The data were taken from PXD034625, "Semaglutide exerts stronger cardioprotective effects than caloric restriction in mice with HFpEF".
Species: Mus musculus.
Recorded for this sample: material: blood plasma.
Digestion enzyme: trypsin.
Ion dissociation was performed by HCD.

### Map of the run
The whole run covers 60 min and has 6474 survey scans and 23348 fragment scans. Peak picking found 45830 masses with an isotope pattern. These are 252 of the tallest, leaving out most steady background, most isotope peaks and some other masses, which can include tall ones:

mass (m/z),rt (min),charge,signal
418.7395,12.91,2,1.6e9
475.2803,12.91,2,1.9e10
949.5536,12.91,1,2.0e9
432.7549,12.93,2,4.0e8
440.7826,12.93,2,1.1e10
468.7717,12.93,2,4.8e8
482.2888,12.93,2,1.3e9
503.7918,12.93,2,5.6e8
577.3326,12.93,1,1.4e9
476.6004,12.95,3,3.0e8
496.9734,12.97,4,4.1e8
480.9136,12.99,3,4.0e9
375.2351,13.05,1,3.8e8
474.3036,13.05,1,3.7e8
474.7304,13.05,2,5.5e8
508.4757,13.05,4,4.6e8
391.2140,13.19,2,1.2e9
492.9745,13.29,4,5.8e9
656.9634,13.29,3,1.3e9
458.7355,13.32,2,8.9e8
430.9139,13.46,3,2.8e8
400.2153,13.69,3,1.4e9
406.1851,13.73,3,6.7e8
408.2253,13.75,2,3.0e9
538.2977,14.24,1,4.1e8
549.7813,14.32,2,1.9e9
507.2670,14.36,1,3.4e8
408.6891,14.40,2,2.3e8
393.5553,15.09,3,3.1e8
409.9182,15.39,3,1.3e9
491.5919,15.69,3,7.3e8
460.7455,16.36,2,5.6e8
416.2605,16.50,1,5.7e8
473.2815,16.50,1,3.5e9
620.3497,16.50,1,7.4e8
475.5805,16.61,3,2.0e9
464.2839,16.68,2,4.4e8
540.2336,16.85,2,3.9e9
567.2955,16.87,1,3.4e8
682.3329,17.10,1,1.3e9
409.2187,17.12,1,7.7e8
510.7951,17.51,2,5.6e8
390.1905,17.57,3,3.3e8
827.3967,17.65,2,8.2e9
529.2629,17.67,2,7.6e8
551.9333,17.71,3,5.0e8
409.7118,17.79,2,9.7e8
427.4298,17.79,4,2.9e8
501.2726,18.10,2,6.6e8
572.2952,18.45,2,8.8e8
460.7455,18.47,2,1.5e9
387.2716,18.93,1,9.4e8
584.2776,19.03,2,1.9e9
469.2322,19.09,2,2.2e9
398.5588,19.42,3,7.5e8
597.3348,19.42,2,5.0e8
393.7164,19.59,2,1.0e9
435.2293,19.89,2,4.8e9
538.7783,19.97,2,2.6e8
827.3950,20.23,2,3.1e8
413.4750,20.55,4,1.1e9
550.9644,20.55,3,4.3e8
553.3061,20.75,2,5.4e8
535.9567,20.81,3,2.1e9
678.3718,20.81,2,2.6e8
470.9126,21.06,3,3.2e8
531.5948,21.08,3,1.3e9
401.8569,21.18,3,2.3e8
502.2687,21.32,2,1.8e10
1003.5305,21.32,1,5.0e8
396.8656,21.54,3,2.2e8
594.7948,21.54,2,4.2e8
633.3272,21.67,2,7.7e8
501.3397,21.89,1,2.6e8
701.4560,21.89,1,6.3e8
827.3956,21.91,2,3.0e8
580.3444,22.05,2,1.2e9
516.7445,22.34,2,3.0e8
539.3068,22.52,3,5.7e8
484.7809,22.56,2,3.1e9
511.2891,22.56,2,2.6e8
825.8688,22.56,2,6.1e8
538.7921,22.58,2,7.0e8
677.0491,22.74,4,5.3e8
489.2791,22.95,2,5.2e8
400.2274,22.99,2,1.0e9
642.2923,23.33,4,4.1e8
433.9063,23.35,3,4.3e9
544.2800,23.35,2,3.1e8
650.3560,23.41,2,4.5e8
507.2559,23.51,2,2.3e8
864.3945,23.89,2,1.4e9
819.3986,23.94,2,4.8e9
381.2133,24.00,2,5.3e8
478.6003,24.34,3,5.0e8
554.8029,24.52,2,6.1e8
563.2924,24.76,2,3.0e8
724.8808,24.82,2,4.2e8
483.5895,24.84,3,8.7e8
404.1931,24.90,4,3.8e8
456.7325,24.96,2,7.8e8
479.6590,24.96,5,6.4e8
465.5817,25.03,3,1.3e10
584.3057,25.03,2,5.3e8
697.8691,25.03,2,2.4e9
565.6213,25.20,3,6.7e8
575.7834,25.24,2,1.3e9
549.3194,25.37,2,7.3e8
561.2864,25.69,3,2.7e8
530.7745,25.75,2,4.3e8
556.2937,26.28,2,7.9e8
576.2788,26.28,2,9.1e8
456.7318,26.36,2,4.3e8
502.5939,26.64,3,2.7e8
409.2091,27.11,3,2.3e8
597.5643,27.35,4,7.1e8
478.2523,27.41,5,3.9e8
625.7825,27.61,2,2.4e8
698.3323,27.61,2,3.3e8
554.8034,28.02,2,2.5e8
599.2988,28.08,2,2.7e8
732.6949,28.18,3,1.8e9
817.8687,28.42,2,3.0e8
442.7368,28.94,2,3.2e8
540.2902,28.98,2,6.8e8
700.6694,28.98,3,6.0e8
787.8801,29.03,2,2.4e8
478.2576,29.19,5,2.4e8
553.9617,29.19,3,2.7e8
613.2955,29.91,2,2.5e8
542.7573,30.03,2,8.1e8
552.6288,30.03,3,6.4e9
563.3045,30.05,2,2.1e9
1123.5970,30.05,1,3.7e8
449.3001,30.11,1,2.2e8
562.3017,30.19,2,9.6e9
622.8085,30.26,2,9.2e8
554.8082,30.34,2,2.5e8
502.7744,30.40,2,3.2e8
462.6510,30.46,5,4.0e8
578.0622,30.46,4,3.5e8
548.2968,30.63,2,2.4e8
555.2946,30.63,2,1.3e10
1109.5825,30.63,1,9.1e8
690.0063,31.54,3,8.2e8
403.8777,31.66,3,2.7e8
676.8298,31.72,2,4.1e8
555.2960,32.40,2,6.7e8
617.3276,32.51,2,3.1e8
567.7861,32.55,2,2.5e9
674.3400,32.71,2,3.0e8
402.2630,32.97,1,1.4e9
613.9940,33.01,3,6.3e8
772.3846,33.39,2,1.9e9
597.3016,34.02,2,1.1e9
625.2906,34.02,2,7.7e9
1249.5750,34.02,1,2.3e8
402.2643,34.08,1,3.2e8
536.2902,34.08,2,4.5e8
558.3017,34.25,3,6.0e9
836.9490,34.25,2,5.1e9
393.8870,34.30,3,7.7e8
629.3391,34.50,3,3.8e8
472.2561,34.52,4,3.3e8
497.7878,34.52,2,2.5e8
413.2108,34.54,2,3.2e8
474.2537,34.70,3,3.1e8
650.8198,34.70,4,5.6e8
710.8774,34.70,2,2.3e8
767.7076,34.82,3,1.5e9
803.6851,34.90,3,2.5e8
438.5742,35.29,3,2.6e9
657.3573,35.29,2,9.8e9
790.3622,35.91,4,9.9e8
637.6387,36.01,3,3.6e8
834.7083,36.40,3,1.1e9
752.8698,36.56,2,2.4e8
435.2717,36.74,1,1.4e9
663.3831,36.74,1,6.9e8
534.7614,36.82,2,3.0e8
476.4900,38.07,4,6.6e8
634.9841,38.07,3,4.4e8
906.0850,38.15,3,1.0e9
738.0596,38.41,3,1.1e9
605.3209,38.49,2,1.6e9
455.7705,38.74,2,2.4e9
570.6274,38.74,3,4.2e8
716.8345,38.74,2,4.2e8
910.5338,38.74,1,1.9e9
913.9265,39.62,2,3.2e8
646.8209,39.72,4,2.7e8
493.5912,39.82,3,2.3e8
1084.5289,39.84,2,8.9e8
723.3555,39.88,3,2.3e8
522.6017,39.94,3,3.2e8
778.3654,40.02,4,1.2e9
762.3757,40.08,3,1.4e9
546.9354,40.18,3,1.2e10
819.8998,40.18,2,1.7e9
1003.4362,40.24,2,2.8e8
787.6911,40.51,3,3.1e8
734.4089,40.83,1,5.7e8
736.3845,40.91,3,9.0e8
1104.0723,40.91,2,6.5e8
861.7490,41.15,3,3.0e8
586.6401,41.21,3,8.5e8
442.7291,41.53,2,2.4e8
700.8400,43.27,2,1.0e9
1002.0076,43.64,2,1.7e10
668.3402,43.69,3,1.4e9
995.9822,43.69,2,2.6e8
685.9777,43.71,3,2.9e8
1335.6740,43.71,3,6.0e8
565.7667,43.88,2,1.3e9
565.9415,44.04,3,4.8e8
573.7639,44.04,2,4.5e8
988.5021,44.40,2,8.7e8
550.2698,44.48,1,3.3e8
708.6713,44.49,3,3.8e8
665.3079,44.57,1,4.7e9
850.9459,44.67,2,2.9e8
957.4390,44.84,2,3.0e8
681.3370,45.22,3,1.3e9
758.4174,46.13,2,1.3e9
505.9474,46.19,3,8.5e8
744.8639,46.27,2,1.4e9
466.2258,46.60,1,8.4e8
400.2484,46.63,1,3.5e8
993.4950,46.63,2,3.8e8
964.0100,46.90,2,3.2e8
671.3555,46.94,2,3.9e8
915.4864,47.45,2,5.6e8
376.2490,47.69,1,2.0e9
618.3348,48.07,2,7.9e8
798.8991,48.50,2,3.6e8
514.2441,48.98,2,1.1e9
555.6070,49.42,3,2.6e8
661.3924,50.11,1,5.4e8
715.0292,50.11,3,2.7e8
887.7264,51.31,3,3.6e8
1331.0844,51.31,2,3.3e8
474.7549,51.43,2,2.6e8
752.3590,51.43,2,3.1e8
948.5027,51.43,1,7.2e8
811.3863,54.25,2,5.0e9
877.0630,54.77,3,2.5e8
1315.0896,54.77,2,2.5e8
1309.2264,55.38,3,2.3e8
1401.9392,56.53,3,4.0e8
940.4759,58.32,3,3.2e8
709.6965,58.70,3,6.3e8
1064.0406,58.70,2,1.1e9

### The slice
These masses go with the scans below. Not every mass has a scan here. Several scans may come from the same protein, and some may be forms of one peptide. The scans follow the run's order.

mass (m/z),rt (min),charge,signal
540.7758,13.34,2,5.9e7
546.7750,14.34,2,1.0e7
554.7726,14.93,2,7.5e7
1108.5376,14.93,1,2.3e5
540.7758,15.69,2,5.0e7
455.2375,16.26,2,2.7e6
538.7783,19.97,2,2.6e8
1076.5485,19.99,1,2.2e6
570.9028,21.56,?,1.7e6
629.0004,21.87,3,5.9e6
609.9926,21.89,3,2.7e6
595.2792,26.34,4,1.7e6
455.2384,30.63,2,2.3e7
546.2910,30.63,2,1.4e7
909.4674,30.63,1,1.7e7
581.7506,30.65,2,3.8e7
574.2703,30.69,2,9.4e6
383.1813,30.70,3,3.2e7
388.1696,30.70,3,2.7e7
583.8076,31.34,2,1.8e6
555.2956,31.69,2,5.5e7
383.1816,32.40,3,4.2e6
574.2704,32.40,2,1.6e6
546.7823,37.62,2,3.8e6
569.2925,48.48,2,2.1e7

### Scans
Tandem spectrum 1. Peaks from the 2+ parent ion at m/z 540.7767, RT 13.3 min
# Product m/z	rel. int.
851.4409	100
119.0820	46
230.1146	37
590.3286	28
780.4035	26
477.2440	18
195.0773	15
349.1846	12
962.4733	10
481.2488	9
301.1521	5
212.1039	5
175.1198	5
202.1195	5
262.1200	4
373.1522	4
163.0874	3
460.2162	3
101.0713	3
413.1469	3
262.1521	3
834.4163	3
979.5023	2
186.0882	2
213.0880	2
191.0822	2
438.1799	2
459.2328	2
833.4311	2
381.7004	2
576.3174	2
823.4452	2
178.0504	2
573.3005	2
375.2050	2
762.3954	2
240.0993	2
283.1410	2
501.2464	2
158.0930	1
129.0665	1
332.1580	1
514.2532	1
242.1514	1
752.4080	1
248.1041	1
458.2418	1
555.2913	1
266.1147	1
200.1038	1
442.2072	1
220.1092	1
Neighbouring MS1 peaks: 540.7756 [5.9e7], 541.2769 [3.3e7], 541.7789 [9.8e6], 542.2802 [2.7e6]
Peak assignments:
y1 +R	175.1198
y2 +S	262.1521
y3 +S	349.1846
y4 +Q	477.2440
y5 +L	590.3286
y6 +W(+3.99)	780.4035
y7 +A	851.4409
y8 +Q	979.5023
b2 +TQ	230.1146
b3 +A	301.1521
y1-NH3	158.0930
y3-NH3	332.1580
y4-H2O	459.2328
y4-NH3	460.2162
y5-NH3	573.3005
y6-H2O	762.3954
y6-H2O(2+)	381.7004
y7-H2O	833.4311
y7-NH3	834.4163
y8-NH3	962.4733
y8-H2O(2+)	481.2488
b2-H2O	212.1039
b2-NH3	213.0880
b3-H2O	283.1410
a2	202.1195
int QA	200.1038
int LQ	242.1514
int AW(+3.99)	262.1200
int AW(+3.99)L	375.2050
imm. Q	101.0713
Call: TQAW(+3.99)LQSSR
Certainty: very likely
Source protein: Apolipoprotein C-IV (Apoc4, Q61268)

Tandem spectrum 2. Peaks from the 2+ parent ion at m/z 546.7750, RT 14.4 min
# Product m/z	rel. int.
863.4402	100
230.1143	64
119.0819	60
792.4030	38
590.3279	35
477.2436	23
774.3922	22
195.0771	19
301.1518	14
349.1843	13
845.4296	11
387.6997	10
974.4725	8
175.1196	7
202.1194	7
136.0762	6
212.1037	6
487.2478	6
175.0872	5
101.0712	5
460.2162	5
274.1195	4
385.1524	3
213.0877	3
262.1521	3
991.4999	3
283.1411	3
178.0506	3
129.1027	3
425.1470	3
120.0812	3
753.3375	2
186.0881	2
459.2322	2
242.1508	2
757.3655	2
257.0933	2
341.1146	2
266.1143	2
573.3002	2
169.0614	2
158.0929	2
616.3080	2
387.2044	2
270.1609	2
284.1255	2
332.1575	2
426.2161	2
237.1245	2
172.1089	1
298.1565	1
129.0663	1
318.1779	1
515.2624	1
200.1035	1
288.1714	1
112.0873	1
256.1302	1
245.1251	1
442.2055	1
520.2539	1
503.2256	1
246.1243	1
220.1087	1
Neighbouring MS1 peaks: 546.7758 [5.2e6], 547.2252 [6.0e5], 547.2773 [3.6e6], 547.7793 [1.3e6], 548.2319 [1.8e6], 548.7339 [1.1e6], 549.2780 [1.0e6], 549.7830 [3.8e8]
Compared with scan 1, the neutral mass is about 12.00 Da heavier. Recurring here: that scan's b2, b3, y1, y2, y3, y4 and y5. Shifted by that mass: that scan's y6 to 792.4030, y7 to 863.4402, y8 to 991.4999.
Peak assignments:
y1 +R	175.1196
y2 +S	262.1521
y3 +S	349.1843
y4 +Q	477.2436
y5 +L	590.3279
y6 +W(+15.99)	792.4030
y7 +A	863.4402
y8 +Q	991.4999
b2 +TQ	230.1143
b3 +A	301.1518
b4 +W(+15.99)	503.2256
b5 +L	616.3080
y1-NH3	158.0929
y2-NH3	245.1251
y3-NH3	332.1575
y4-H2O	459.2322
y4-NH3	460.2162
y5-NH3	573.3002
y6-H2O	774.3922
y6-H2O(2+)	387.6997
y7-H2O	845.4296
y8-NH3	974.4725
y8-H2O(2+)	487.2478
b2-H2O	212.1037
b2-NH3	213.0877
b3-H2O	283.1411
b3-NH3	284.1255
a2	202.1194
int QA-CO	172.1089
int QA	200.1035
int LQ	242.1508
int AW(+15.99)-CO	246.1243
int AW(+15.99)	274.1195
int AW(+15.99)L	387.2044
int QAW(+15.99)L	515.2624
imm. Q	101.0712
imm. R-NH3	112.0873
Call: TQAW(+15.99)LQSSR
Certainty: very likely
Source protein: Apolipoprotein C-IV (Apoc4, Q61268)

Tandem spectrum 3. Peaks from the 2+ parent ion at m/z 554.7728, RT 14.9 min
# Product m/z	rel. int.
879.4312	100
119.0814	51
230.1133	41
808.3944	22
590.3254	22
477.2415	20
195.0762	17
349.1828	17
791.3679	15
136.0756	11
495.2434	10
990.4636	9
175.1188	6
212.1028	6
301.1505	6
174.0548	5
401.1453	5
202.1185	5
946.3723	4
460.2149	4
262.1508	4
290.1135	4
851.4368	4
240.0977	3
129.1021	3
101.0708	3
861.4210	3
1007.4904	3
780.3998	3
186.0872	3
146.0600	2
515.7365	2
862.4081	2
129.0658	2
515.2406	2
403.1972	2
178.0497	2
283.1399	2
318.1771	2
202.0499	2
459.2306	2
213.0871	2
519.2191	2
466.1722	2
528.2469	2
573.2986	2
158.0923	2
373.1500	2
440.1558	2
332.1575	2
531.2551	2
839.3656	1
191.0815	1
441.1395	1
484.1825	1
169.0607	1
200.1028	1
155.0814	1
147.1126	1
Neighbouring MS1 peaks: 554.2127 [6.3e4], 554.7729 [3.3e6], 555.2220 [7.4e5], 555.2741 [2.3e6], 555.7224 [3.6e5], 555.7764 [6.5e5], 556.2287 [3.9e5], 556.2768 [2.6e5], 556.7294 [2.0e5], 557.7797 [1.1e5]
Against scan 2, this peptide measures about 16.00 Da heavier. The peaks in common include that scan's b2, b3, y1, y2, y3, y4 and y5. Moved by the same mass: scan 2's b4 to 519.2191, y6 to 808.3944, y7 to 879.4312, y8 to 1007.4904.
Peak assignments:
y1 +R	175.1188
y2 +S	262.1508
y3 +S	349.1828
y4 +Q	477.2415
y5 +L	590.3254
y6 +W(+31.99)	808.3944
y7 +A	879.4312
y8 +Q	1007.4904
b2 +TQ	230.1133
b3 +A	301.1505
b4 +W(+31.99)	519.2191
y1-NH3	158.0923
y3-NH3	332.1575
y4-H2O	459.2306
y4-NH3	460.2149
y5-NH3	573.2986
y6-NH3	791.3679
y7-H2O	861.4210
y7-NH3	862.4081
y8-NH3	990.4636
y8-H2O(2+)	495.2434
b2-H2O	212.1028
b2-NH3	213.0871
b3-H2O	283.1399
a2	202.1185
int QA	200.1028
int AW(+31.99)	290.1135
int AW(+31.99)L	403.1972
int QAW(+31.99)L	531.2551
imm. Q	101.0708
Call: TQAW(+31.99)LQSSR
Certainty: very likely
Source protein: Apolipoprotein C-IV (Apoc4, Q61268)

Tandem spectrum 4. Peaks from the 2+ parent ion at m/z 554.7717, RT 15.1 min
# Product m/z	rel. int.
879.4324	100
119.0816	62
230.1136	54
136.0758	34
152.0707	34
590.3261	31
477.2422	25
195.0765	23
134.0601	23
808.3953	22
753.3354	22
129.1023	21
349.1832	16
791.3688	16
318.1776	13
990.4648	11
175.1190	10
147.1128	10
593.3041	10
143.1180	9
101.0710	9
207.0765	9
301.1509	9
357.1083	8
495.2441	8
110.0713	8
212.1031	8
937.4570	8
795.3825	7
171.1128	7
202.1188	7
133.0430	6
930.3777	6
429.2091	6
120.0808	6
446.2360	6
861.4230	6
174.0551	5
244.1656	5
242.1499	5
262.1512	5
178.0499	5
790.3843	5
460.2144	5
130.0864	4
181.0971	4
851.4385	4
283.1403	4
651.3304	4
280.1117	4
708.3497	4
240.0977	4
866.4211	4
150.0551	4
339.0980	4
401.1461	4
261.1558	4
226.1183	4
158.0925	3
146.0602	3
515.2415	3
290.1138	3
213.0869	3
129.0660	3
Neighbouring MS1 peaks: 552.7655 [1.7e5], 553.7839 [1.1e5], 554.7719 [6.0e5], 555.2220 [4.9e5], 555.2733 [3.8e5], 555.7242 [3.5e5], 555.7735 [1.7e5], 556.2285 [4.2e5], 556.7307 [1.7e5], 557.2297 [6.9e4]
The same precursor as scan 3 and at about the same time. Shared peaks include that scan's b3, y1, y2, y3, y4, y5, y6 and y7.
Peak assignments:
y1 +R	175.1190
y2 +S	262.1512
y3 +S	349.1832
y4 +Q	477.2422
y5 +L	590.3261
y6 +W(+31.99)	808.3953
y7 +A	879.4324
b2 +TQ	230.1136
b3 +A	301.1509
y1-NH3	158.0925
y4-NH3	460.2144
y6-H2O	790.3843
y6-NH3	791.3688
y7-H2O	861.4230
y8-NH3	990.4648
y8-H2O(2+)	495.2441
b2-H2O	212.1031
b2-NH3	213.0869
b3-H2O	283.1403
a2	202.1188
int LQ	242.1499
int AW(+31.99)	290.1138
imm. Q	101.0710
Call: TQAW(+31.99)LQSSR
Certainty: very likely
Source protein: Apolipoprotein C-IV (Apoc4, Q61268)

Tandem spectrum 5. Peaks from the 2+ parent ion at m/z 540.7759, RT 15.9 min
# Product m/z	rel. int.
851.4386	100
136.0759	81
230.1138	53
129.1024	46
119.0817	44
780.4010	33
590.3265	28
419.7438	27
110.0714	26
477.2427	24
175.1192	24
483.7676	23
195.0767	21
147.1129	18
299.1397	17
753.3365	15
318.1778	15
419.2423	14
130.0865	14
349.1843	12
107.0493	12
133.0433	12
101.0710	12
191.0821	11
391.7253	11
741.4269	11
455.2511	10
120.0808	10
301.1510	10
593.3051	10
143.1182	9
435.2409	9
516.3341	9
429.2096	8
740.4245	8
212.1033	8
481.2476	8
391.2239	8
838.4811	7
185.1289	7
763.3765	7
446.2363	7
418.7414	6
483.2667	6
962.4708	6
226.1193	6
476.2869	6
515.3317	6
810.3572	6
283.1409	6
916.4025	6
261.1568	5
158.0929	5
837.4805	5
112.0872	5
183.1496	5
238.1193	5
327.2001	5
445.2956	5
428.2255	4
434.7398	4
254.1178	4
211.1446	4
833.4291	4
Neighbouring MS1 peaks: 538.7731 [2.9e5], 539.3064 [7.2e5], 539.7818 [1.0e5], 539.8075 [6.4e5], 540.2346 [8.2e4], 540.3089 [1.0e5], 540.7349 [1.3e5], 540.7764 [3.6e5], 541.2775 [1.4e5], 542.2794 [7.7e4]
The same precursor as scan 1, but 3 min later. The peaks in common include that scan's b2, b3, y1, y3, y4, y5, y6 and y7.
Peak assignments:
y1 +R	175.1192
y3 +SS	349.1843
y4 +Q	477.2427
y5 +L	590.3265
y6 +W(+3.99)	780.4010
y7 +A	851.4386
b2 +TQ	230.1138
b3 +A	301.1510
y1-NH3	158.0929
y6-NH3	763.3765
y7-H2O	833.4291
y8-NH3	962.4708
y8-H2O(2+)	481.2476
b2-H2O	212.1033
b3-H2O	283.1409
imm. Q	101.0710
imm. R-NH3	112.0872
Call: TQAW(+3.99)LQSSR
Certainty: very likely
Source protein: Apolipoprotein C-IV (Apoc4, Q61268)

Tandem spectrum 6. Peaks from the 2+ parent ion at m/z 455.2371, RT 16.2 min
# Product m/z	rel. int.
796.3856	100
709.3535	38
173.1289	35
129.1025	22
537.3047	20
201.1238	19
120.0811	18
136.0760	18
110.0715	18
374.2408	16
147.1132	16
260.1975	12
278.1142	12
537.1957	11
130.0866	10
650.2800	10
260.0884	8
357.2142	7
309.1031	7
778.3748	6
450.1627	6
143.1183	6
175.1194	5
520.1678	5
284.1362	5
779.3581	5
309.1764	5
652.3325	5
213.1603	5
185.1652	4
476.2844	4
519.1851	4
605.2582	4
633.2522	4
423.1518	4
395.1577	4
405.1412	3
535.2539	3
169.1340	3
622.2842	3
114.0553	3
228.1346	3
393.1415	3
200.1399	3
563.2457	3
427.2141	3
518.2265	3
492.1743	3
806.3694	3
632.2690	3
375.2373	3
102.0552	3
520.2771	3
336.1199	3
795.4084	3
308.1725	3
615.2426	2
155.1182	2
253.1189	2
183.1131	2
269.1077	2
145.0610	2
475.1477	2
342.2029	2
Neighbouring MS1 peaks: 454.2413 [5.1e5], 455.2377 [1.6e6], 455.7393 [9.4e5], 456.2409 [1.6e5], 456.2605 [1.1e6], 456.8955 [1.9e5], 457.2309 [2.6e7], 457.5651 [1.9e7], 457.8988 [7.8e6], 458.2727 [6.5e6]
Peak assignments:
y1 +K	147.1132
y2 +L	260.1975
y3 +N	374.2408
y4 +Y	537.3047
y5 +D	652.3325
y6 +G	709.3535
y7 +S	796.3856
b2 +IS	201.1238
b6	650.2800
y1-H2O	129.1025
y1-NH3	130.0866
y3-NH3	357.2142
y4-NH3	520.2771
y7-H2O	778.3748
y7-NH3	779.3581
b2-H2O	183.1131
b5-H2O	518.2265
b6-H2O	632.2690
b6-NH3	633.2522
a2	173.1289
a6	622.2842
int SG	145.0610
int NL-CO	200.1399
int NL	228.1346
int SGD	260.0884
int YN	278.1142
int GDY	336.1199
int DYN	393.1415
int SGDY	423.1518
int GDYN	450.1627
imm. Y	136.0760
Call: ISGDYNLK
Certainty: near certain
Source protein: Alpha-1-antitrypsin 1-2 (Serpina1b, P22599)

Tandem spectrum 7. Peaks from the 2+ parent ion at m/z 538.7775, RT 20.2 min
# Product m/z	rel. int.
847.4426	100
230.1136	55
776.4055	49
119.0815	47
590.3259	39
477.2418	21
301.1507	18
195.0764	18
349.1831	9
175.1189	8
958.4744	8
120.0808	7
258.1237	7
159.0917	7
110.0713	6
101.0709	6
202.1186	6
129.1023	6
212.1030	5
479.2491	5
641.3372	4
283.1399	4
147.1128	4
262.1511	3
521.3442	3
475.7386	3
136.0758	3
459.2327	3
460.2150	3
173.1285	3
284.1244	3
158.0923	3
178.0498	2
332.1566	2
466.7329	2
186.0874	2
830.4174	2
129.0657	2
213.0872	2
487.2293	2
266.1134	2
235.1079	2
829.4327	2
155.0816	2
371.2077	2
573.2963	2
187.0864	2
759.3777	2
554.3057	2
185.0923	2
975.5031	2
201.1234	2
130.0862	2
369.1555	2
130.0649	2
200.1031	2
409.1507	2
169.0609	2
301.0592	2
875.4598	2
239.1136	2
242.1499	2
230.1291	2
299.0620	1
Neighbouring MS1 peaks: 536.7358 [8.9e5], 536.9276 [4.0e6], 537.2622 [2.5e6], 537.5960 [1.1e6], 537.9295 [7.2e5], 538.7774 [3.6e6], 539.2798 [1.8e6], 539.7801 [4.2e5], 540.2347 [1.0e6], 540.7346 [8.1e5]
Against scan 5, this peptide measures about 4.00 Da lighter. Recurring here: scan 5's b2, b3, y1, y3, y4 and y5. Moved by the same mass: that scan's y6 to 776.4055, y7 to 847.4426.
Peak assignments:
y1 +R	175.1189
y2 +S	262.1511
y3 +S	349.1831
y4 +Q	477.2418
y5 +L	590.3259
y6 +W	776.4055
y7 +A	847.4426
y8 +Q	975.5031
b2 +TQ	230.1136
b3 +A	301.1507
b4 +W	487.2293
y1-NH3	158.0923
y3-NH3	332.1566
y4-H2O	459.2327
y4-NH3	460.2150
y5-NH3	573.2963
y6-NH3	759.3777
y7-H2O	829.4327
y7-NH3	830.4174
y8-NH3	958.4744
y8-H2O(2+)	479.2491
b2-H2O	212.1030
b2-NH3	213.0872
b3-H2O	283.1399
b3-NH3	284.1244
a2	202.1186
int QA	200.1031
int AW-CO	230.1291
int LQ	242.1499
int AW	258.1237
int AWL	371.2077
imm. Q	101.0709
imm. W	159.0917
Call: TQAWLQSSR
Certainty: near certain
Source protein: Apolipoprotein C-IV (Apoc4, Q61268)

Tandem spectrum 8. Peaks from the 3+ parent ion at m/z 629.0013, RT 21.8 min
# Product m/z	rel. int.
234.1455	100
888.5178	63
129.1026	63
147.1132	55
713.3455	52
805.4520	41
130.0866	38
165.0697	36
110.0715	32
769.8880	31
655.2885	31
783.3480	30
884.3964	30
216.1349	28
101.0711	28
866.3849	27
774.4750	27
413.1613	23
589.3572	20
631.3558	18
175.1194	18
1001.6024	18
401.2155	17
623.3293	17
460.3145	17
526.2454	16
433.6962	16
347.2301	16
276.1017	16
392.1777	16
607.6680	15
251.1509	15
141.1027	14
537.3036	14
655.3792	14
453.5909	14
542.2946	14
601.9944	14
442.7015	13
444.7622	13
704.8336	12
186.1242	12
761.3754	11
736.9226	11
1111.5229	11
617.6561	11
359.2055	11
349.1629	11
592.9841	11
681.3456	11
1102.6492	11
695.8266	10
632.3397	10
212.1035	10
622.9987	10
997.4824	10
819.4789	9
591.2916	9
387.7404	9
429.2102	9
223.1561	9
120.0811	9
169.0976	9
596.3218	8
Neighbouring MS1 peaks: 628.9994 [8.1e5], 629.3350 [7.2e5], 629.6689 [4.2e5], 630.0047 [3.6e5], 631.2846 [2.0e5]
Peak assignments:
y1 +K	147.1132
y2 +S	234.1455
y3 +I	347.2301
y4 +L	460.3145
y5 +E	589.3572
y6 +K(+57.02)	774.4750
y6(2+)	387.7404
y7 +N	888.5178
y7(2+)	444.7622
y8 +L	1001.6024
y9 +T	1102.6492
y12(2+) +LEQ	736.9226
y13(2+) +H	805.4520
y13(3+)	537.3036
b2 +M(+15.99)Q	276.1017
b3 +H	413.1613
b4 +L	526.2454
b5 +E	655.2885
b6 +Q	783.3480
b6(2+)	392.1777
b7 +T	884.3964
b7(2+)	442.7015
b8 +L	997.4824
b9 +N	1111.5229
b11(2+) +K(+57.02)E	713.3455
b12(2+) +L	769.8880
y1-H2O	129.1026
y1-NH3	130.0866
y2-H2O	216.1349
b2-CH4SO	212.1035
b3-CH4SO	349.1629
b5-CH4SO	591.2916
b7-H2O	866.3849
b7-H2O(2+)	433.6962
b11-NH3(2+)	704.8336
b12-NH3(2+)	761.3754
prec-CH4SO(3+)	607.6680
prec-H2O(3+)	622.9987
prec-NH3(3+)	623.3293
int HL-CO	223.1561
int HL	251.1509
int NK(+57.02)E	429.2102
int LNK(+57.02)E	542.2946
imm. Q	101.0711
imm. H	110.0715
Call: M(+15.99)QHLEQTLNK(+57.02)ELISK
Certainty: very likely
Source protein: Alpha-1-antitrypsin 1-2 (Serpina1b, P22599) (or a close relative)

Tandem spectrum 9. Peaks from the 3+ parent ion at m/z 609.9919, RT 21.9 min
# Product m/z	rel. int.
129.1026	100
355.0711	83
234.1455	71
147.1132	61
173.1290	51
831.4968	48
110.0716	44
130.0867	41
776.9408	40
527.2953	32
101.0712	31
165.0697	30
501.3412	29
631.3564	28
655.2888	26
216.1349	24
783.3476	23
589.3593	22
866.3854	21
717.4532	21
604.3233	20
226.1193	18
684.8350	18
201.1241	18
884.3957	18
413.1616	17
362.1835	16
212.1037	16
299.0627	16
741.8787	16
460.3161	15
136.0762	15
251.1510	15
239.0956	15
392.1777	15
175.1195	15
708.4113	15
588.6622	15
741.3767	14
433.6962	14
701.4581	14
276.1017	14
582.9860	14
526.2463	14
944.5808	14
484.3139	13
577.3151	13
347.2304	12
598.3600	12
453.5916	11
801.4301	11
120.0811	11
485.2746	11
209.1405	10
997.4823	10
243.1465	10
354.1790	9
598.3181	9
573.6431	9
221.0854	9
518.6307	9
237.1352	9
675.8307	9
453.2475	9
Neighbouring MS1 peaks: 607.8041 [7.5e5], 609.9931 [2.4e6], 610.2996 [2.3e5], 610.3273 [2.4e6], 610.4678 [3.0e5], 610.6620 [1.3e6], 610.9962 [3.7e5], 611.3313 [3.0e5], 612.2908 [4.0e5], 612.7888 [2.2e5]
Against scan 8, this peptide measures about 57.03 Da lighter. Recurring here: scan 8's b6(2+), b7, b8, y1, y2, y3, y4 and y5. Moved by the same mass, divided by the ion's charge: that scan's b11(2+) to 684.8350, b12(2+) to 741.3767, y6 to 717.4532, y7 to 831.4968, y8 to 944.5808.
Peak assignments:
y1 +K	147.1132
y2 +S	234.1455
y3 +I	347.2304
y4 +L	460.3161
y5 +E	589.3593
y6 +K	717.4532
y7 +N	831.4968
y8 +L	944.5808
y12(2+)	708.4113
y13(2+) +H	776.9408
b2 +M(+15.99)Q	276.1017
b3 +H	413.1616
b4 +L	526.2463
b5 +E	655.2888
b6 +Q	783.3476
b6(2+)	392.1777
b7 +T	884.3957
b8 +L	997.4823
b11(2+) +NKE	684.8350
b12(2+) +L	741.3767
y1-H2O	129.1026
y1-NH3	130.0867
y2-H2O	216.1349
b2-CH4SO	212.1037
b7-H2O	866.3854
b7-H2O(2+)	433.6962
b11-H2O(2+)	675.8307
prec-CH4SO(3+)	588.6622
prec-NH3(3+)	604.3233
int IS-CO	173.1290
int IS	201.1241
int NK	243.1465
int HL	251.1510
int KELI	484.3139
int LNKE	485.2746
imm. Q	101.0712
imm. H	110.0716
b12(2+) isotope	741.8787
Call: M(+15.99)QHLEQTLNKELISK
Certainty: near certain
Source protein: Alpha-1-antitrypsin 1-2 (Serpina1b, P22599) (or a close relative)

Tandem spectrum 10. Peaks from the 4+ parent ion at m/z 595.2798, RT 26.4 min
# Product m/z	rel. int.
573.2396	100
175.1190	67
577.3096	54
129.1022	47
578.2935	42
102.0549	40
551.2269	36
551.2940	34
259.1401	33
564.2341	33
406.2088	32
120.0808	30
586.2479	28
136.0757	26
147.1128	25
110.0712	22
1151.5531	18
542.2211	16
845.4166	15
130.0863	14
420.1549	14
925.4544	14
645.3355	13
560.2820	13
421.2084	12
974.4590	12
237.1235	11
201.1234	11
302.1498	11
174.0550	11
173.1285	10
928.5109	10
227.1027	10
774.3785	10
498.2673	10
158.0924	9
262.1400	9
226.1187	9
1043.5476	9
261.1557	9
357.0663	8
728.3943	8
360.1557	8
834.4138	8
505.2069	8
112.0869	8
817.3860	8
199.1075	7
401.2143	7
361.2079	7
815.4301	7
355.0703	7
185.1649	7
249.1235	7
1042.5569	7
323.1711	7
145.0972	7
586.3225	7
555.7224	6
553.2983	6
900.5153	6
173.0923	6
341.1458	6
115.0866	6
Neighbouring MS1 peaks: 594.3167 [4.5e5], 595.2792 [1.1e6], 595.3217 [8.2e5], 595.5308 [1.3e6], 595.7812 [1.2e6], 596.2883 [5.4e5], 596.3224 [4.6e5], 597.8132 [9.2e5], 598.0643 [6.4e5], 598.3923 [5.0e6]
Peak assignments:
y1 +K	147.1128
y2 +D	262.1400
y3 +V	361.2079
y4 +H	498.2673
y5 +F	645.3355
y5(2+)	323.1711
y6 +E	774.3785
y7 +A	845.4166
y8 +E	974.4590
b6	834.4138
y1-H2O	129.1022
y1-NH3	130.0863
b6-NH3	817.3860
imm. E	102.0549
imm. H	110.0712
imm. F	120.0808
Call: W(+31.99)KKPFDPENTEEAEFHVDK
Certainty: very likely
Source protein: Alpha-1-antitrypsin 1-2 (Serpina1b, P22599)

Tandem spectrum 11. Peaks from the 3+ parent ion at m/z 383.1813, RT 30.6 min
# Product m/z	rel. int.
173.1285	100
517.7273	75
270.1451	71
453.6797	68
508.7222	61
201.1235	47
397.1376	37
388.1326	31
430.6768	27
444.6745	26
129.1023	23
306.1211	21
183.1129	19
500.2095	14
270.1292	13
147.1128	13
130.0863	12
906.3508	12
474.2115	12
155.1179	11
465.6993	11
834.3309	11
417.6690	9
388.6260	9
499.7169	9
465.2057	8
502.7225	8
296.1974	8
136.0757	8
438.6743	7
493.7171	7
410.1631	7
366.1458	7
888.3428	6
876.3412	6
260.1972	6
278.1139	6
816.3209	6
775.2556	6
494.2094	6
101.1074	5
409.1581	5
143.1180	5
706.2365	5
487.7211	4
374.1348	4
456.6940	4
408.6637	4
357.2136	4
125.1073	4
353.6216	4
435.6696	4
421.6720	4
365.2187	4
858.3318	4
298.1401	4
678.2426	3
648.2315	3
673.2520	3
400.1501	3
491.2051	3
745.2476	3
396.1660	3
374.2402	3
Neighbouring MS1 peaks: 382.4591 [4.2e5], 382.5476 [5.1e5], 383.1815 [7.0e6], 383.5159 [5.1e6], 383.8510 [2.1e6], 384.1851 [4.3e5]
Against scan 6, the neutral mass is about 238.06 Da heavier. The peaks in common include that scan's b2, y1, y2 and y3. Moved by the same mass: that scan's b6 to 888.3428 (b8 here).
Peak assignments:
y1 +K	147.1128
y2 +L	260.1972
y3 +N	374.2402
y7	834.3309
y7(2+)	417.6690
y8(2+) +I	474.2115
y9(2+) +S	517.7273
b2 +LS	201.1235
b8	888.3428
y1-H2O	129.1023
y1-NH3	130.0863
y3-NH3	357.2136
y5-NH3	673.2520
y7-H2O	816.3209
y7-H2O(2+)	408.6637
y7-NH3(2+)	409.1581
y8-H2O(2+)	465.2057
y8-NH3(2+)	465.6993
y9-H2O(2+)	508.7222
b2-H2O	183.1129
b3-H2O	296.1974
a2	173.1285
int YN	278.1139
imm. K	101.1074
imm. Y	136.0757
Call: LSISGDYNLK plus a calcium ion in place of two protons (+37.947 Da), site not determined
Certainty: very likely
Source protein: Alpha-1-antitrypsin 1-2 (Serpina1b, P22599)

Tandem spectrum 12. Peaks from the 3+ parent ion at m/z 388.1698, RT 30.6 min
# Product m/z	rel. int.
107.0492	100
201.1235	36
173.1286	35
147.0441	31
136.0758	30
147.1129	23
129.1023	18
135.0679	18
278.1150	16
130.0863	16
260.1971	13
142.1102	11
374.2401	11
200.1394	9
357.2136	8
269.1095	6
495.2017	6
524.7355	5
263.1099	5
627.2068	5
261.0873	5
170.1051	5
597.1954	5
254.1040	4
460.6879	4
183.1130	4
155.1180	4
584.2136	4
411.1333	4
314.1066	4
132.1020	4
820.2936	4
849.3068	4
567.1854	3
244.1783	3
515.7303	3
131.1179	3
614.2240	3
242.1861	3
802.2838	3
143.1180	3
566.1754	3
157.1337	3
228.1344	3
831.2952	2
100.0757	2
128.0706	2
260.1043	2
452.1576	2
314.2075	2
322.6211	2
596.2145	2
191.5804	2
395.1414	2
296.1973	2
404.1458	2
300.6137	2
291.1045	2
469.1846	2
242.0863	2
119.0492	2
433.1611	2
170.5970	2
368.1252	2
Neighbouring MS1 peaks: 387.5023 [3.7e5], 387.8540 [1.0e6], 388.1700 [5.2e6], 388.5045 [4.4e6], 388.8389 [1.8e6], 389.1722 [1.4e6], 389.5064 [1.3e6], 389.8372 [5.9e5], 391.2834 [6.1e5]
Compared with scan 11, the neutral mass is about 14.97 Da heavier. The peaks in common include scan 11's b2, y1, y2 and y3.
Peak assignments:
y1 +K	147.1129
y2 +L	260.1971
y3 +N	374.2401
b2 +LS	201.1235
b3 +I	314.2075
y1-H2O	129.1023
y1-NH3	130.0863
y2-H2O	242.1861
y3-NH3	357.2136
b2-H2O	183.1130
b3-H2O	296.1973
a2	173.1286
imm. Y	136.0758
Call: LSISGDYNLK plus an iron(III) ion in place of three protons (+52.911 Da), site not determined
Certainty: very likely
Source protein: Alpha-1-antitrypsin 1-2 (Serpina1b, P22599)

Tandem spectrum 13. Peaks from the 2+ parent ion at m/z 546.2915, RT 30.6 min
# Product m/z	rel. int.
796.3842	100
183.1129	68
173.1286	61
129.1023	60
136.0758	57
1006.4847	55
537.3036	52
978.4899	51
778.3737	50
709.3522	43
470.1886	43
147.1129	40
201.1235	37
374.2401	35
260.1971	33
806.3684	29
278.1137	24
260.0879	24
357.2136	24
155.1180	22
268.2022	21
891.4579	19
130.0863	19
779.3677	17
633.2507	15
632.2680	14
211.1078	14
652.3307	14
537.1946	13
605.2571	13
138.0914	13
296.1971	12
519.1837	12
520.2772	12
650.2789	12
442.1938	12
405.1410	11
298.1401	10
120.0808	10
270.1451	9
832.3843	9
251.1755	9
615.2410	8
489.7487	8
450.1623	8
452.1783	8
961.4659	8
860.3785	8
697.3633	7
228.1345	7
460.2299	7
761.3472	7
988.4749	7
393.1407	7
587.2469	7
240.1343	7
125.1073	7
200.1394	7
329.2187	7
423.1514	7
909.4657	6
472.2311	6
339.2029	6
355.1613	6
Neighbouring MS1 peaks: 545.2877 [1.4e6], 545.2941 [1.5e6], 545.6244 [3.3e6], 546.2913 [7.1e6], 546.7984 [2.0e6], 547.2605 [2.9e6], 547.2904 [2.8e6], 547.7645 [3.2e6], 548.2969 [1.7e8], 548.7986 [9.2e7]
Relative to scan 11, the neutral mass is about 55.95 Da lighter. The peaks in common include scan 11's b2, y1, y2 and y3. Moved by the same mass, divided by the ion's charge: scan 11's b8 to 832.3843, y7 to 778.3737, y9(2+) to 489.7487.
Peak assignments:
y1 +K	147.1129
y2 +L	260.1971
y3 +N	374.2401
y4 +Y	537.3036
y5 +D	652.3307
y6 +G	709.3522
y7 +S(-18.01)	778.3737
y8 +I	891.4579
y9 +S	978.4899
y9(2+)	489.7487
b2 +LS	201.1235
b8	832.3843
y1-H2O	129.1023
y1-NH3	130.0863
y3-NH3	357.2136
y4-NH3	520.2772
y7-NH3	761.3472
y9-NH3	961.4659
b2-H2O	183.1129
b3-H2O	296.1971
a2	173.1286
int NL-CO	200.1394
int NL	228.1345
int IS(-18.01)G	240.1343
int SIS(-18.01)	270.1451
int YN	278.1137
int IS(-18.01)GD	355.1613
int DYN	393.1407
int S(-18.01)GDY	405.1410
int GDYN	450.1623
imm. Y	136.0758
Call: LSIS(-18.01)GDYNLK
Certainty: very likely
Source protein: Alpha-1-antitrypsin 1-2 (Serpina1b, P22599)

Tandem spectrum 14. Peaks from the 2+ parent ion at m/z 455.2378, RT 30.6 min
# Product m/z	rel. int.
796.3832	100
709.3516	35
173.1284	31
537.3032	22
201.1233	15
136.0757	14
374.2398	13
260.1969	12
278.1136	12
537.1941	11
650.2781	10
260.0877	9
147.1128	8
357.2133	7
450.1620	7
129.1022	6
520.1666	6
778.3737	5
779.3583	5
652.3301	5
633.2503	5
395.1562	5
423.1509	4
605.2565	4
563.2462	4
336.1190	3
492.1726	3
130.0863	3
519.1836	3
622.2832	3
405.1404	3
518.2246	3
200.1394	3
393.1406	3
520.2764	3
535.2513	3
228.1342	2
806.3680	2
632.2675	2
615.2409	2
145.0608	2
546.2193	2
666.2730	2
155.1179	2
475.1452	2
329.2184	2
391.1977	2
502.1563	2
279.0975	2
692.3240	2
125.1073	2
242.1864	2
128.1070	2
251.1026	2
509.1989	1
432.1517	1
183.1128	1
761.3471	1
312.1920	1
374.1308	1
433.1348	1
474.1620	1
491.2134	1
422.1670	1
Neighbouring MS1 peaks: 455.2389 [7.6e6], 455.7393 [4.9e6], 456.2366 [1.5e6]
The same precursor as scan 6, but 14 min later. Shared peaks include that scan's b6, y1, y2, y3, y4, y5, y6 and y7.
Peak assignments:
y1 +K	147.1128
y2 +L	260.1969
y3 +N	374.2398
y4 +Y	537.3032
y5 +D	652.3301
y6 +G	709.3516
y7 +S	796.3832
b2 +IS	201.1233
b6	650.2781
y1-H2O	129.1022
y1-NH3	130.0863
y2-H2O	242.1864
y3-NH3	357.2133
y4-NH3	520.2764
y6-NH3	692.3240
y7-H2O	778.3737
y7-NH3	779.3583
b2-H2O	183.1128
b5-H2O	518.2246
b6-H2O	632.2675
b6-NH3	633.2503
a2	173.1284
a6	622.2832
int SG	145.0608
int NL-CO	200.1394
int NL	228.1342
int DY-CO	251.1026
int SGD	260.0877
int YN	278.1136
int DY	279.0975
int GDY	336.1190
int YNL	391.1977
int DYN	393.1406
int SGDY	423.1509
int GDYN	450.1620
imm. Y	136.0757
Call: ISGDYNLK
Certainty: near certain
Source protein: Alpha-1-antitrypsin 1-2 (Serpina1b, P22599)

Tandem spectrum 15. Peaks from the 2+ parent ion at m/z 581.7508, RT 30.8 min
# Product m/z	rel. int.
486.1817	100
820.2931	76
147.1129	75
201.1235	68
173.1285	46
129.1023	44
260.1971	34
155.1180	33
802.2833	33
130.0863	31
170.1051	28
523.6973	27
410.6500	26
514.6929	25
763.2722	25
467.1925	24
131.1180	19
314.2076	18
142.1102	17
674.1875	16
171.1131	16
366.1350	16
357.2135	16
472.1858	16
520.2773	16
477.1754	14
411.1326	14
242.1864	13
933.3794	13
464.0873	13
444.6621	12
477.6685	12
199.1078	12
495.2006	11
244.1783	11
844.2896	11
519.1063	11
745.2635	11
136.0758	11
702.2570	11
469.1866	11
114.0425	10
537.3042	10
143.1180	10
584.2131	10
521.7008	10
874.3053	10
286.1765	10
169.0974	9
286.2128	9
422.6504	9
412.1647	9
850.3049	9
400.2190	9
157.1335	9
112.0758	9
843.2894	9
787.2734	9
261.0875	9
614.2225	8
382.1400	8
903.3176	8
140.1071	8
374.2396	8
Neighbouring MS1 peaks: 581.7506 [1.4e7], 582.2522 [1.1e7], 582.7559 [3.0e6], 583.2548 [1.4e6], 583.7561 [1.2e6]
The same neutral mass as scan 12, at another charge and at about the same time. The peaks in common include that scan's b2, b3, y1, y2 and y3.
Peak assignments:
y1 +K	147.1129
y2 +L	260.1971
y3 +N	374.2396
y4 +Y	537.3042
b2 +LS	201.1235
b3 +I	314.2076
y1-H2O	129.1023
y1-NH3	130.0863
y2-H2O	242.1864
y3-NH3	357.2135
y4-NH3	520.2773
a2	173.1285
a3	286.2128
imm. Y	136.0758
Call: LSISGDYNLK + an iron(III) ion in place of three protons (+52.911 Da) (site open)
Certainty: very likely
Source protein: Alpha-1-antitrypsin 1-2 (Serpina1b, P22599)

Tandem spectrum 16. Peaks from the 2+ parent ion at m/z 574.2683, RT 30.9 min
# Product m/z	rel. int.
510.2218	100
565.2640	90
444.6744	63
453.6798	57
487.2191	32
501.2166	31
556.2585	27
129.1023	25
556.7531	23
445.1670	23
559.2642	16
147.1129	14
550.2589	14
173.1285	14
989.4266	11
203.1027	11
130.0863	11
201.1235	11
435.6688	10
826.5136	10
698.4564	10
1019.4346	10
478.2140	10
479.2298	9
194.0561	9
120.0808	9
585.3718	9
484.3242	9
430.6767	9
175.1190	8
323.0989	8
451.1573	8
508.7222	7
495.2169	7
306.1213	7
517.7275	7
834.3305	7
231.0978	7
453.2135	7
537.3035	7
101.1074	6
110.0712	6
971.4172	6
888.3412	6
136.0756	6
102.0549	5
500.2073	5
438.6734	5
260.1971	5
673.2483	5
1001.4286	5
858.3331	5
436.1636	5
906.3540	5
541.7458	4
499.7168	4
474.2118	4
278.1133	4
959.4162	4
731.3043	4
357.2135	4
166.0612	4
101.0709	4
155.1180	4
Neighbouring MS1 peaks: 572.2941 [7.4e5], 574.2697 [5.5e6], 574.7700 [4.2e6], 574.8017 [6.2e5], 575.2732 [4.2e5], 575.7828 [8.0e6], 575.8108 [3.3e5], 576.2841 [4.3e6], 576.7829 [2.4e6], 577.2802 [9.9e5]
Same neutral mass as scan 11, at another charge and at about the same time. Shared peaks include that scan's b2, b8, y1, y2, y7, y8(2+) and y9(2+).
Peak assignments:
y1 +K	147.1129
y2 +L	260.1971
y4 +YN	537.3035
y7 +SGD(+37.95)	834.3305
y8(2+) +I	474.2118
y9(2+) +S	517.7275
b2 +LS	201.1235
b8	888.3412
b9 +L	1001.4286
y1-H2O	129.1023
y1-NH3	130.0863
y3-NH3	357.2135
y5-NH3	673.2483
y9-H2O(2+)	508.7222
a2	173.1285
prec-H2O(2+)	565.2640
imm. K	101.1074
imm. Y	136.0756
Call: LSISGDYNLK + a calcium ion in place of two protons (+37.947 Da) (site open)
Certainty: likely
Source protein: Alpha-1-antitrypsin 1-2 (Serpina1b, P22599), if the peptide is right

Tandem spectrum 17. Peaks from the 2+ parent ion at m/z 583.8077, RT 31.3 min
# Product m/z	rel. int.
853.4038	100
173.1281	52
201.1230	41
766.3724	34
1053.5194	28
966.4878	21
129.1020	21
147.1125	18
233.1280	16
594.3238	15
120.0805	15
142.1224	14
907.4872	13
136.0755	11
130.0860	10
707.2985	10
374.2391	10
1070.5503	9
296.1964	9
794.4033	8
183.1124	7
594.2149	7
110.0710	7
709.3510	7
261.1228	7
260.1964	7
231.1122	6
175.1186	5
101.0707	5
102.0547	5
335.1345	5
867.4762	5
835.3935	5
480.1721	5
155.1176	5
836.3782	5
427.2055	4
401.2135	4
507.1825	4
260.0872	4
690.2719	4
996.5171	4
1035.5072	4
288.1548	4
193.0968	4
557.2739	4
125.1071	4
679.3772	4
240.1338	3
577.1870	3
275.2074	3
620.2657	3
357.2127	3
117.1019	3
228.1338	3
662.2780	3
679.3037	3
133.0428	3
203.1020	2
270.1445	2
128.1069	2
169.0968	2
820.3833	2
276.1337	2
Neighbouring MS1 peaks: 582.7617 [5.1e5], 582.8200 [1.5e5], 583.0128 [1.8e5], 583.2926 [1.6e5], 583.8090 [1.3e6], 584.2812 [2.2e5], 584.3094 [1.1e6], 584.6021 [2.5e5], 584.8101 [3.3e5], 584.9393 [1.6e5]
Peak assignments:
y1 +K	147.1125
y2 +L	260.1964
y3 +N	374.2391
y5 +D(+57.02)Y	709.3510
y6 +G	766.3724
y7 +S	853.4038
y7(2+)	427.2055
y8 +I	966.4878
y9 +S	1053.5194
b2 +LS	201.1230
y1-H2O	129.1020
y1-NH3	130.0860
y3-NH3	357.2127
y7-H2O	835.3935
y7-NH3	836.3782
y9-H2O	1035.5072
b2-H2O	183.1124
b3-H2O	296.1964
a2	173.1281
int NL	228.1338
int SIS-H2O	270.1445
int SIS	288.1548
int SGD(+57.02)Y	480.1721
int GD(+57.02)YN	507.1825
imm. Y	136.0755
Call: LSISGD(+57.02)YNLK
Certainty: long shot
Source protein: Alpha-1-antitrypsin 1-2 (Serpina1b, P22599), if the peptide is right

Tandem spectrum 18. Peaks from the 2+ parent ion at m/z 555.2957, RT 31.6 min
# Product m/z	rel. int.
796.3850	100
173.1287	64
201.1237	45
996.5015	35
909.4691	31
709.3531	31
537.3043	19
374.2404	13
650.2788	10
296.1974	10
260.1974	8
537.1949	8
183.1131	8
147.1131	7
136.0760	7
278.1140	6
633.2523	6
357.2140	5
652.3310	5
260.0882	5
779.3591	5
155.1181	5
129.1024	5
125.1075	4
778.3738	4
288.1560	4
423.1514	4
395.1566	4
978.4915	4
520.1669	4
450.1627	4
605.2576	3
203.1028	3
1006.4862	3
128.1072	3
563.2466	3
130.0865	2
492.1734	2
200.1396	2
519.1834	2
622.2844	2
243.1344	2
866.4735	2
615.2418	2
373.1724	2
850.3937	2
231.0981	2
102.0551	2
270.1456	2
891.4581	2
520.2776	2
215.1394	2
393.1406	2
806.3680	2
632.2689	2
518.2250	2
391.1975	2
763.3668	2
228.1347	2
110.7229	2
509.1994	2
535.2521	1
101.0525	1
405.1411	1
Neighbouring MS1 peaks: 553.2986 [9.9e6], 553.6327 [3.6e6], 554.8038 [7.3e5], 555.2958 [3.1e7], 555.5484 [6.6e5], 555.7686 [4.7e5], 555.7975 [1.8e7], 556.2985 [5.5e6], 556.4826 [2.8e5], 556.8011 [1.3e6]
Against scan 13, this peptide measures about 18.01 Da heavier. The peaks in common include that scan's b2, y1, y2, y3, y4, y5 and y6. Moved by the same mass: that scan's b8 to 850.3937, y7 to 796.3850, y8 to 909.4691, y9 to 996.5015.
Peak assignments:
y1 +K	147.1131
y2 +L	260.1974
y3 +N	374.2404
y4 +Y	537.3043
y5 +D	652.3310
y6 +G	709.3531
y7 +S	796.3850
y8 +I	909.4691
y9 +S	996.5015
b2 +LS	201.1237
b8	850.3937
y1-H2O	129.1024
y1-NH3	130.0865
y3-NH3	357.2140
y4-NH3	520.2776
y7-H2O	778.3738
y7-NH3	779.3591
y8-H2O	891.4581
y9-H2O	978.4915
b2-H2O	183.1131
b3-H2O	296.1974
a2	173.1287
int NL-CO	200.1396
int NL	228.1347
int SGD	260.0882
int SIS-H2O	270.1456
int YN	278.1140
int SIS	288.1560
int ISGD	373.1724
int YNL	391.1975
int DYN	393.1406
int SGDY	423.1514
int GDYN	450.1627
imm. Y	136.0760
Call: LSISGDYNLK
Certainty: near certain
Source protein: Alpha-1-antitrypsin 1-2 (Serpina1b, P22599)

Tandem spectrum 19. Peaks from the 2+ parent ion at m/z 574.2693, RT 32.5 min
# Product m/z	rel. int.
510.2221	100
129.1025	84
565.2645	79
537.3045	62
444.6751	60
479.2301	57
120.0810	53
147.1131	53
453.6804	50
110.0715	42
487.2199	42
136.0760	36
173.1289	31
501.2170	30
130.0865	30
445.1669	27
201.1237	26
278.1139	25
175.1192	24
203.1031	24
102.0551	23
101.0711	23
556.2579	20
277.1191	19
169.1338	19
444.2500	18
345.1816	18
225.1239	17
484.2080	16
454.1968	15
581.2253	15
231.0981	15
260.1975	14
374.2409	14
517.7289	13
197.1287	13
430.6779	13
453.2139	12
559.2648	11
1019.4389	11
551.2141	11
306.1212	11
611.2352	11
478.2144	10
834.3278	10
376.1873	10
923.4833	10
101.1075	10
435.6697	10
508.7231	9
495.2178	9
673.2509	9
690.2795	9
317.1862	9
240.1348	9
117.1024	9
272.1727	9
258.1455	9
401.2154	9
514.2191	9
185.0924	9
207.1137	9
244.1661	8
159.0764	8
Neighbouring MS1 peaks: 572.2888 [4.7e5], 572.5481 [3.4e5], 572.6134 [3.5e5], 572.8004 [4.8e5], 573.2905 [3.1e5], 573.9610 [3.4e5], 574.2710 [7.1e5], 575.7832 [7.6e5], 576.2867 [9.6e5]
Same neutral mass as scan 11, at another charge, but 2 min later. Recurring here: scan 11's b2, y1, y2, y3, y7 and y9(2+).
Peak assignments:
y1 +K	147.1131
y2 +L	260.1975
y3 +N	374.2409
y4 +Y	537.3045
y5 +D(+37.95)	690.2795
y7 +SG	834.3278
y9(2+) +SI	517.7289
b2 +LS	201.1237
b6	611.2352
y1-H2O	129.1025
y1-NH3	130.0865
y5-NH3	673.2509
y9-H2O(2+)	508.7231
a2	173.1289
prec-H2O(2+)	565.2645
int ISG-H2O	240.1348
int ISG	258.1455
imm. K	101.1075
imm. Y	136.0760
Call: LSISGDYNLK, carrying a calcium ion in place of two protons (+37.947 Da) at an undetermined site
Certainty: very likely
Source protein: Alpha-1-antitrypsin 1-2 (Serpina1b, P22599)

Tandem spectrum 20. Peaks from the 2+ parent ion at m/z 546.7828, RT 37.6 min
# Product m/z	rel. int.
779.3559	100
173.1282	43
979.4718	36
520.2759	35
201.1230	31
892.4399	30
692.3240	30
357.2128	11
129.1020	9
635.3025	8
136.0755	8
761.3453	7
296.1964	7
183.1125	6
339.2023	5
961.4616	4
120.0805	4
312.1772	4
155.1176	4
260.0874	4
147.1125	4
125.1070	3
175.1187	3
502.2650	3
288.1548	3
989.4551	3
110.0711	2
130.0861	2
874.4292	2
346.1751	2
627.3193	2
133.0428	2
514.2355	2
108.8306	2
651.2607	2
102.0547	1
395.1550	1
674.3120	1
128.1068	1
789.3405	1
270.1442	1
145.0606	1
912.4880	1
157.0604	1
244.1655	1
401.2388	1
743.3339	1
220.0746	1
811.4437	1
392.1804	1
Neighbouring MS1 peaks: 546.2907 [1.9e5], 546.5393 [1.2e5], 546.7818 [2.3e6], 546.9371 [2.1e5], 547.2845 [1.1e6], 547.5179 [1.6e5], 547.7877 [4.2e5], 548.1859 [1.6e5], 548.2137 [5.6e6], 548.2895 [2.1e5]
Against scan 18, the neutral mass is about 17.03 Da lighter. Recurring here: that scan's b2 and y1. Moved by the same mass: scan 18's y3 to 357.2128, y4 to 520.2759, y5 to 635.3025, y6 to 692.3240, y7 to 779.3559.
Peak assignments:
y1 +K	147.1125
y3 +N(-17.03)L	357.2128
y4 +Y	520.2759
y5 +D	635.3025
y6 +G	692.3240
y7 +S	779.3559
y8 +I	892.4399
y9 +S	979.4718
b2 +LS	201.1230
b4 +IS	401.2388
y1-H2O	129.1020
y1-NH3	130.0861
y3-H2O	339.2023
y4-H2O	502.2650
y6-H2O	674.3120
y7-H2O	761.3453
y8-H2O	874.4292
y9-H2O	961.4616
b2-H2O	183.1125
b3-H2O	296.1964
a2	173.1282
int SG	145.0606
int SGD	260.0874
int SIS-H2O	270.1442
int SIS	288.1548
imm. Y	136.0755
Call: LSISGDYN(-17.03)LK
Certainty: likely
Source protein: Alpha-1-antitrypsin 1-2 (Serpina1b, P22599), if the peptide is right

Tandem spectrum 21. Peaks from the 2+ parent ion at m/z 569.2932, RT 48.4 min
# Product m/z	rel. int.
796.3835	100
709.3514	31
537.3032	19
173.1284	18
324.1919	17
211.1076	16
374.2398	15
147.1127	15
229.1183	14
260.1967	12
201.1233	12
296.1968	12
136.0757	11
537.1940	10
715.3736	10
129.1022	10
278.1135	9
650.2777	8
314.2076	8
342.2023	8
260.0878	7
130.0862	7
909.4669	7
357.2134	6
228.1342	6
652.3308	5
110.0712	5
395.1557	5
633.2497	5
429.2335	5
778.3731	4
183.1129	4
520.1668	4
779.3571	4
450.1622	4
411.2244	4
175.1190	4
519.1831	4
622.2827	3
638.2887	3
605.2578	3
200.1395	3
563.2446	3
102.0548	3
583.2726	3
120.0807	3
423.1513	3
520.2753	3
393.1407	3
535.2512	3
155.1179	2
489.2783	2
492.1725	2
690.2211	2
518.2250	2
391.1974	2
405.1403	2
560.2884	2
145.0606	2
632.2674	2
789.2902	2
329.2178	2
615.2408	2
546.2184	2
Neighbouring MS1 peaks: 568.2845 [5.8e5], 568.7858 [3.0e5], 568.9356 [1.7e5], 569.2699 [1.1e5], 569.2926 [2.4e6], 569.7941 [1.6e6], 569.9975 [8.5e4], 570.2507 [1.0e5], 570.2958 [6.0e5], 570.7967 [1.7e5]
Compared with scan 18, the neutral mass is about 27.99 Da heavier. Recurring here: that scan's y1, y2, y3, y4, y5, y6, y7 and y8. Moved by the same mass: scan 18's b2 to 229.1183.
Peak assignments:
y1 +K	147.1127
y2 +L	260.1967
y3 +N	374.2398
y4 +Y	537.3032
y5 +D	652.3308
y6 +G	709.3514
y7 +S	796.3835
y8 +I	909.4669
b2 +(+27.99)-LS	229.1183
b3 +I	342.2023
b4 +S	429.2335
y1-H2O	129.1022
y1-NH3	130.0862
y3-NH3	357.2134
y4-NH3	520.2753
y7-H2O	778.3731
y7-NH3	779.3571
b2-H2O	211.1076
b3-H2O	324.1919
b4-H2O	411.2244
b6-H2O	583.2726
a2	201.1233
a3	314.2076
prec-H2O(2+)	560.2884
int SG	145.0606
int NL-CO	200.1395
int NL	228.1342
int SGD	260.0878
int YN	278.1135
int YNL	391.1974
int DYN	393.1407
int SGDY	423.1513
int GDYN	450.1622
imm. Y	136.0757
Call: (+27.99)-LSISGDYNLK
Certainty: likely
Other candidates: LS(+27.99)ISGDYNLK, long shot
The fragments leave the site open.
Source protein: Alpha-1-antitrypsin 1-2 (Serpina1b, P22599)

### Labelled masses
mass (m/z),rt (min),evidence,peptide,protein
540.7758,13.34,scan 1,TQAW(+3.99)LQSSR,Apoc4
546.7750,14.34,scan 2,TQAW(+15.99)LQSSR,Apoc4
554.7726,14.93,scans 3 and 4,TQAW(+31.99)LQSSR,Apoc4
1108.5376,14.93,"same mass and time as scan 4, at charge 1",TQAW(+31.99)LQSSR,Apoc4
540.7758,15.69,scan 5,TQAW(+3.99)LQSSR,Apoc4
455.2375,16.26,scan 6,ISGDYNLK,Serpina1b
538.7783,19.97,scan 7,TQAWLQSSR,Apoc4
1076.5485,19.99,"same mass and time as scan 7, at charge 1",TQAWLQSSR,Apoc4
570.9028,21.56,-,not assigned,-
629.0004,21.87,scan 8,M(+15.99)QHLEQTLNK(+57.02)ELISK,Serpina1b (or a close relative)
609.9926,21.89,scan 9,M(+15.99)QHLEQTLNKELISK,Serpina1b (or a close relative)
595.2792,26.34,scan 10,W(+31.99)KKPFDPENTEEAEFHVDK,Serpina1b
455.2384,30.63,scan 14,ISGDYNLK,Serpina1b
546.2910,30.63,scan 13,LSIS(-18.01)GDYNLK,Serpina1b
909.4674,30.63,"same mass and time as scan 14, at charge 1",ISGDYNLK,Serpina1b
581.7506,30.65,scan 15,"LSISGDYNLK plus an iron(III) ion in place of three protons (+52.911 Da), site not determined",Serpina1b
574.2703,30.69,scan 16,LSISGDYNLK with a calcium ion in place of two protons (+37.947 Da) (unlocalised) (uncertain),"Serpina1b, if the peptide is right"
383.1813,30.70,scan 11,LSISGDYNLK with a calcium ion in place of two protons (+37.947 Da) (unlocalised),Serpina1b
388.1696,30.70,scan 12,"LSISGDYNLK plus an iron(III) ion in place of three protons (+52.911 Da), site not determined",Serpina1b
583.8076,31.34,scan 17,LSISGD(+57.02)YNLK (only a guess),"Serpina1b, if the peptide is right"
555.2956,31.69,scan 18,LSISGDYNLK,Serpina1b
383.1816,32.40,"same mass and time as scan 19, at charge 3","LSISGDYNLK, carrying a calcium ion in place of two protons (+37.947 Da) at an undetermined site",Serpina1b
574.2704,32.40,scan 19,LSISGDYNLK with a calcium ion in place of two protons (+37.947 Da); the site is not settled,Serpina1b
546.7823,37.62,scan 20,LSISGDYN(-17.03)LK (uncertain),"Serpina1b, if the peptide is right"
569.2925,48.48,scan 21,(+27.99)-LSISGDYNLK (site uncertain),Serpina1b

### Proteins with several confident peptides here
- Scans 6, 8, 9, 10, 11, 12, 13, 14, 15, 18, 19 and 21: 4 peptides of Alpha-1-antitrypsin 1-2 (Serpina1b, P22599). These scans cover residues 212-230, 278-292 and 309-318 of its 413 residues. 1 of the peptides could also come from a close relative. Scans 16, 17 and 20 may belong here too.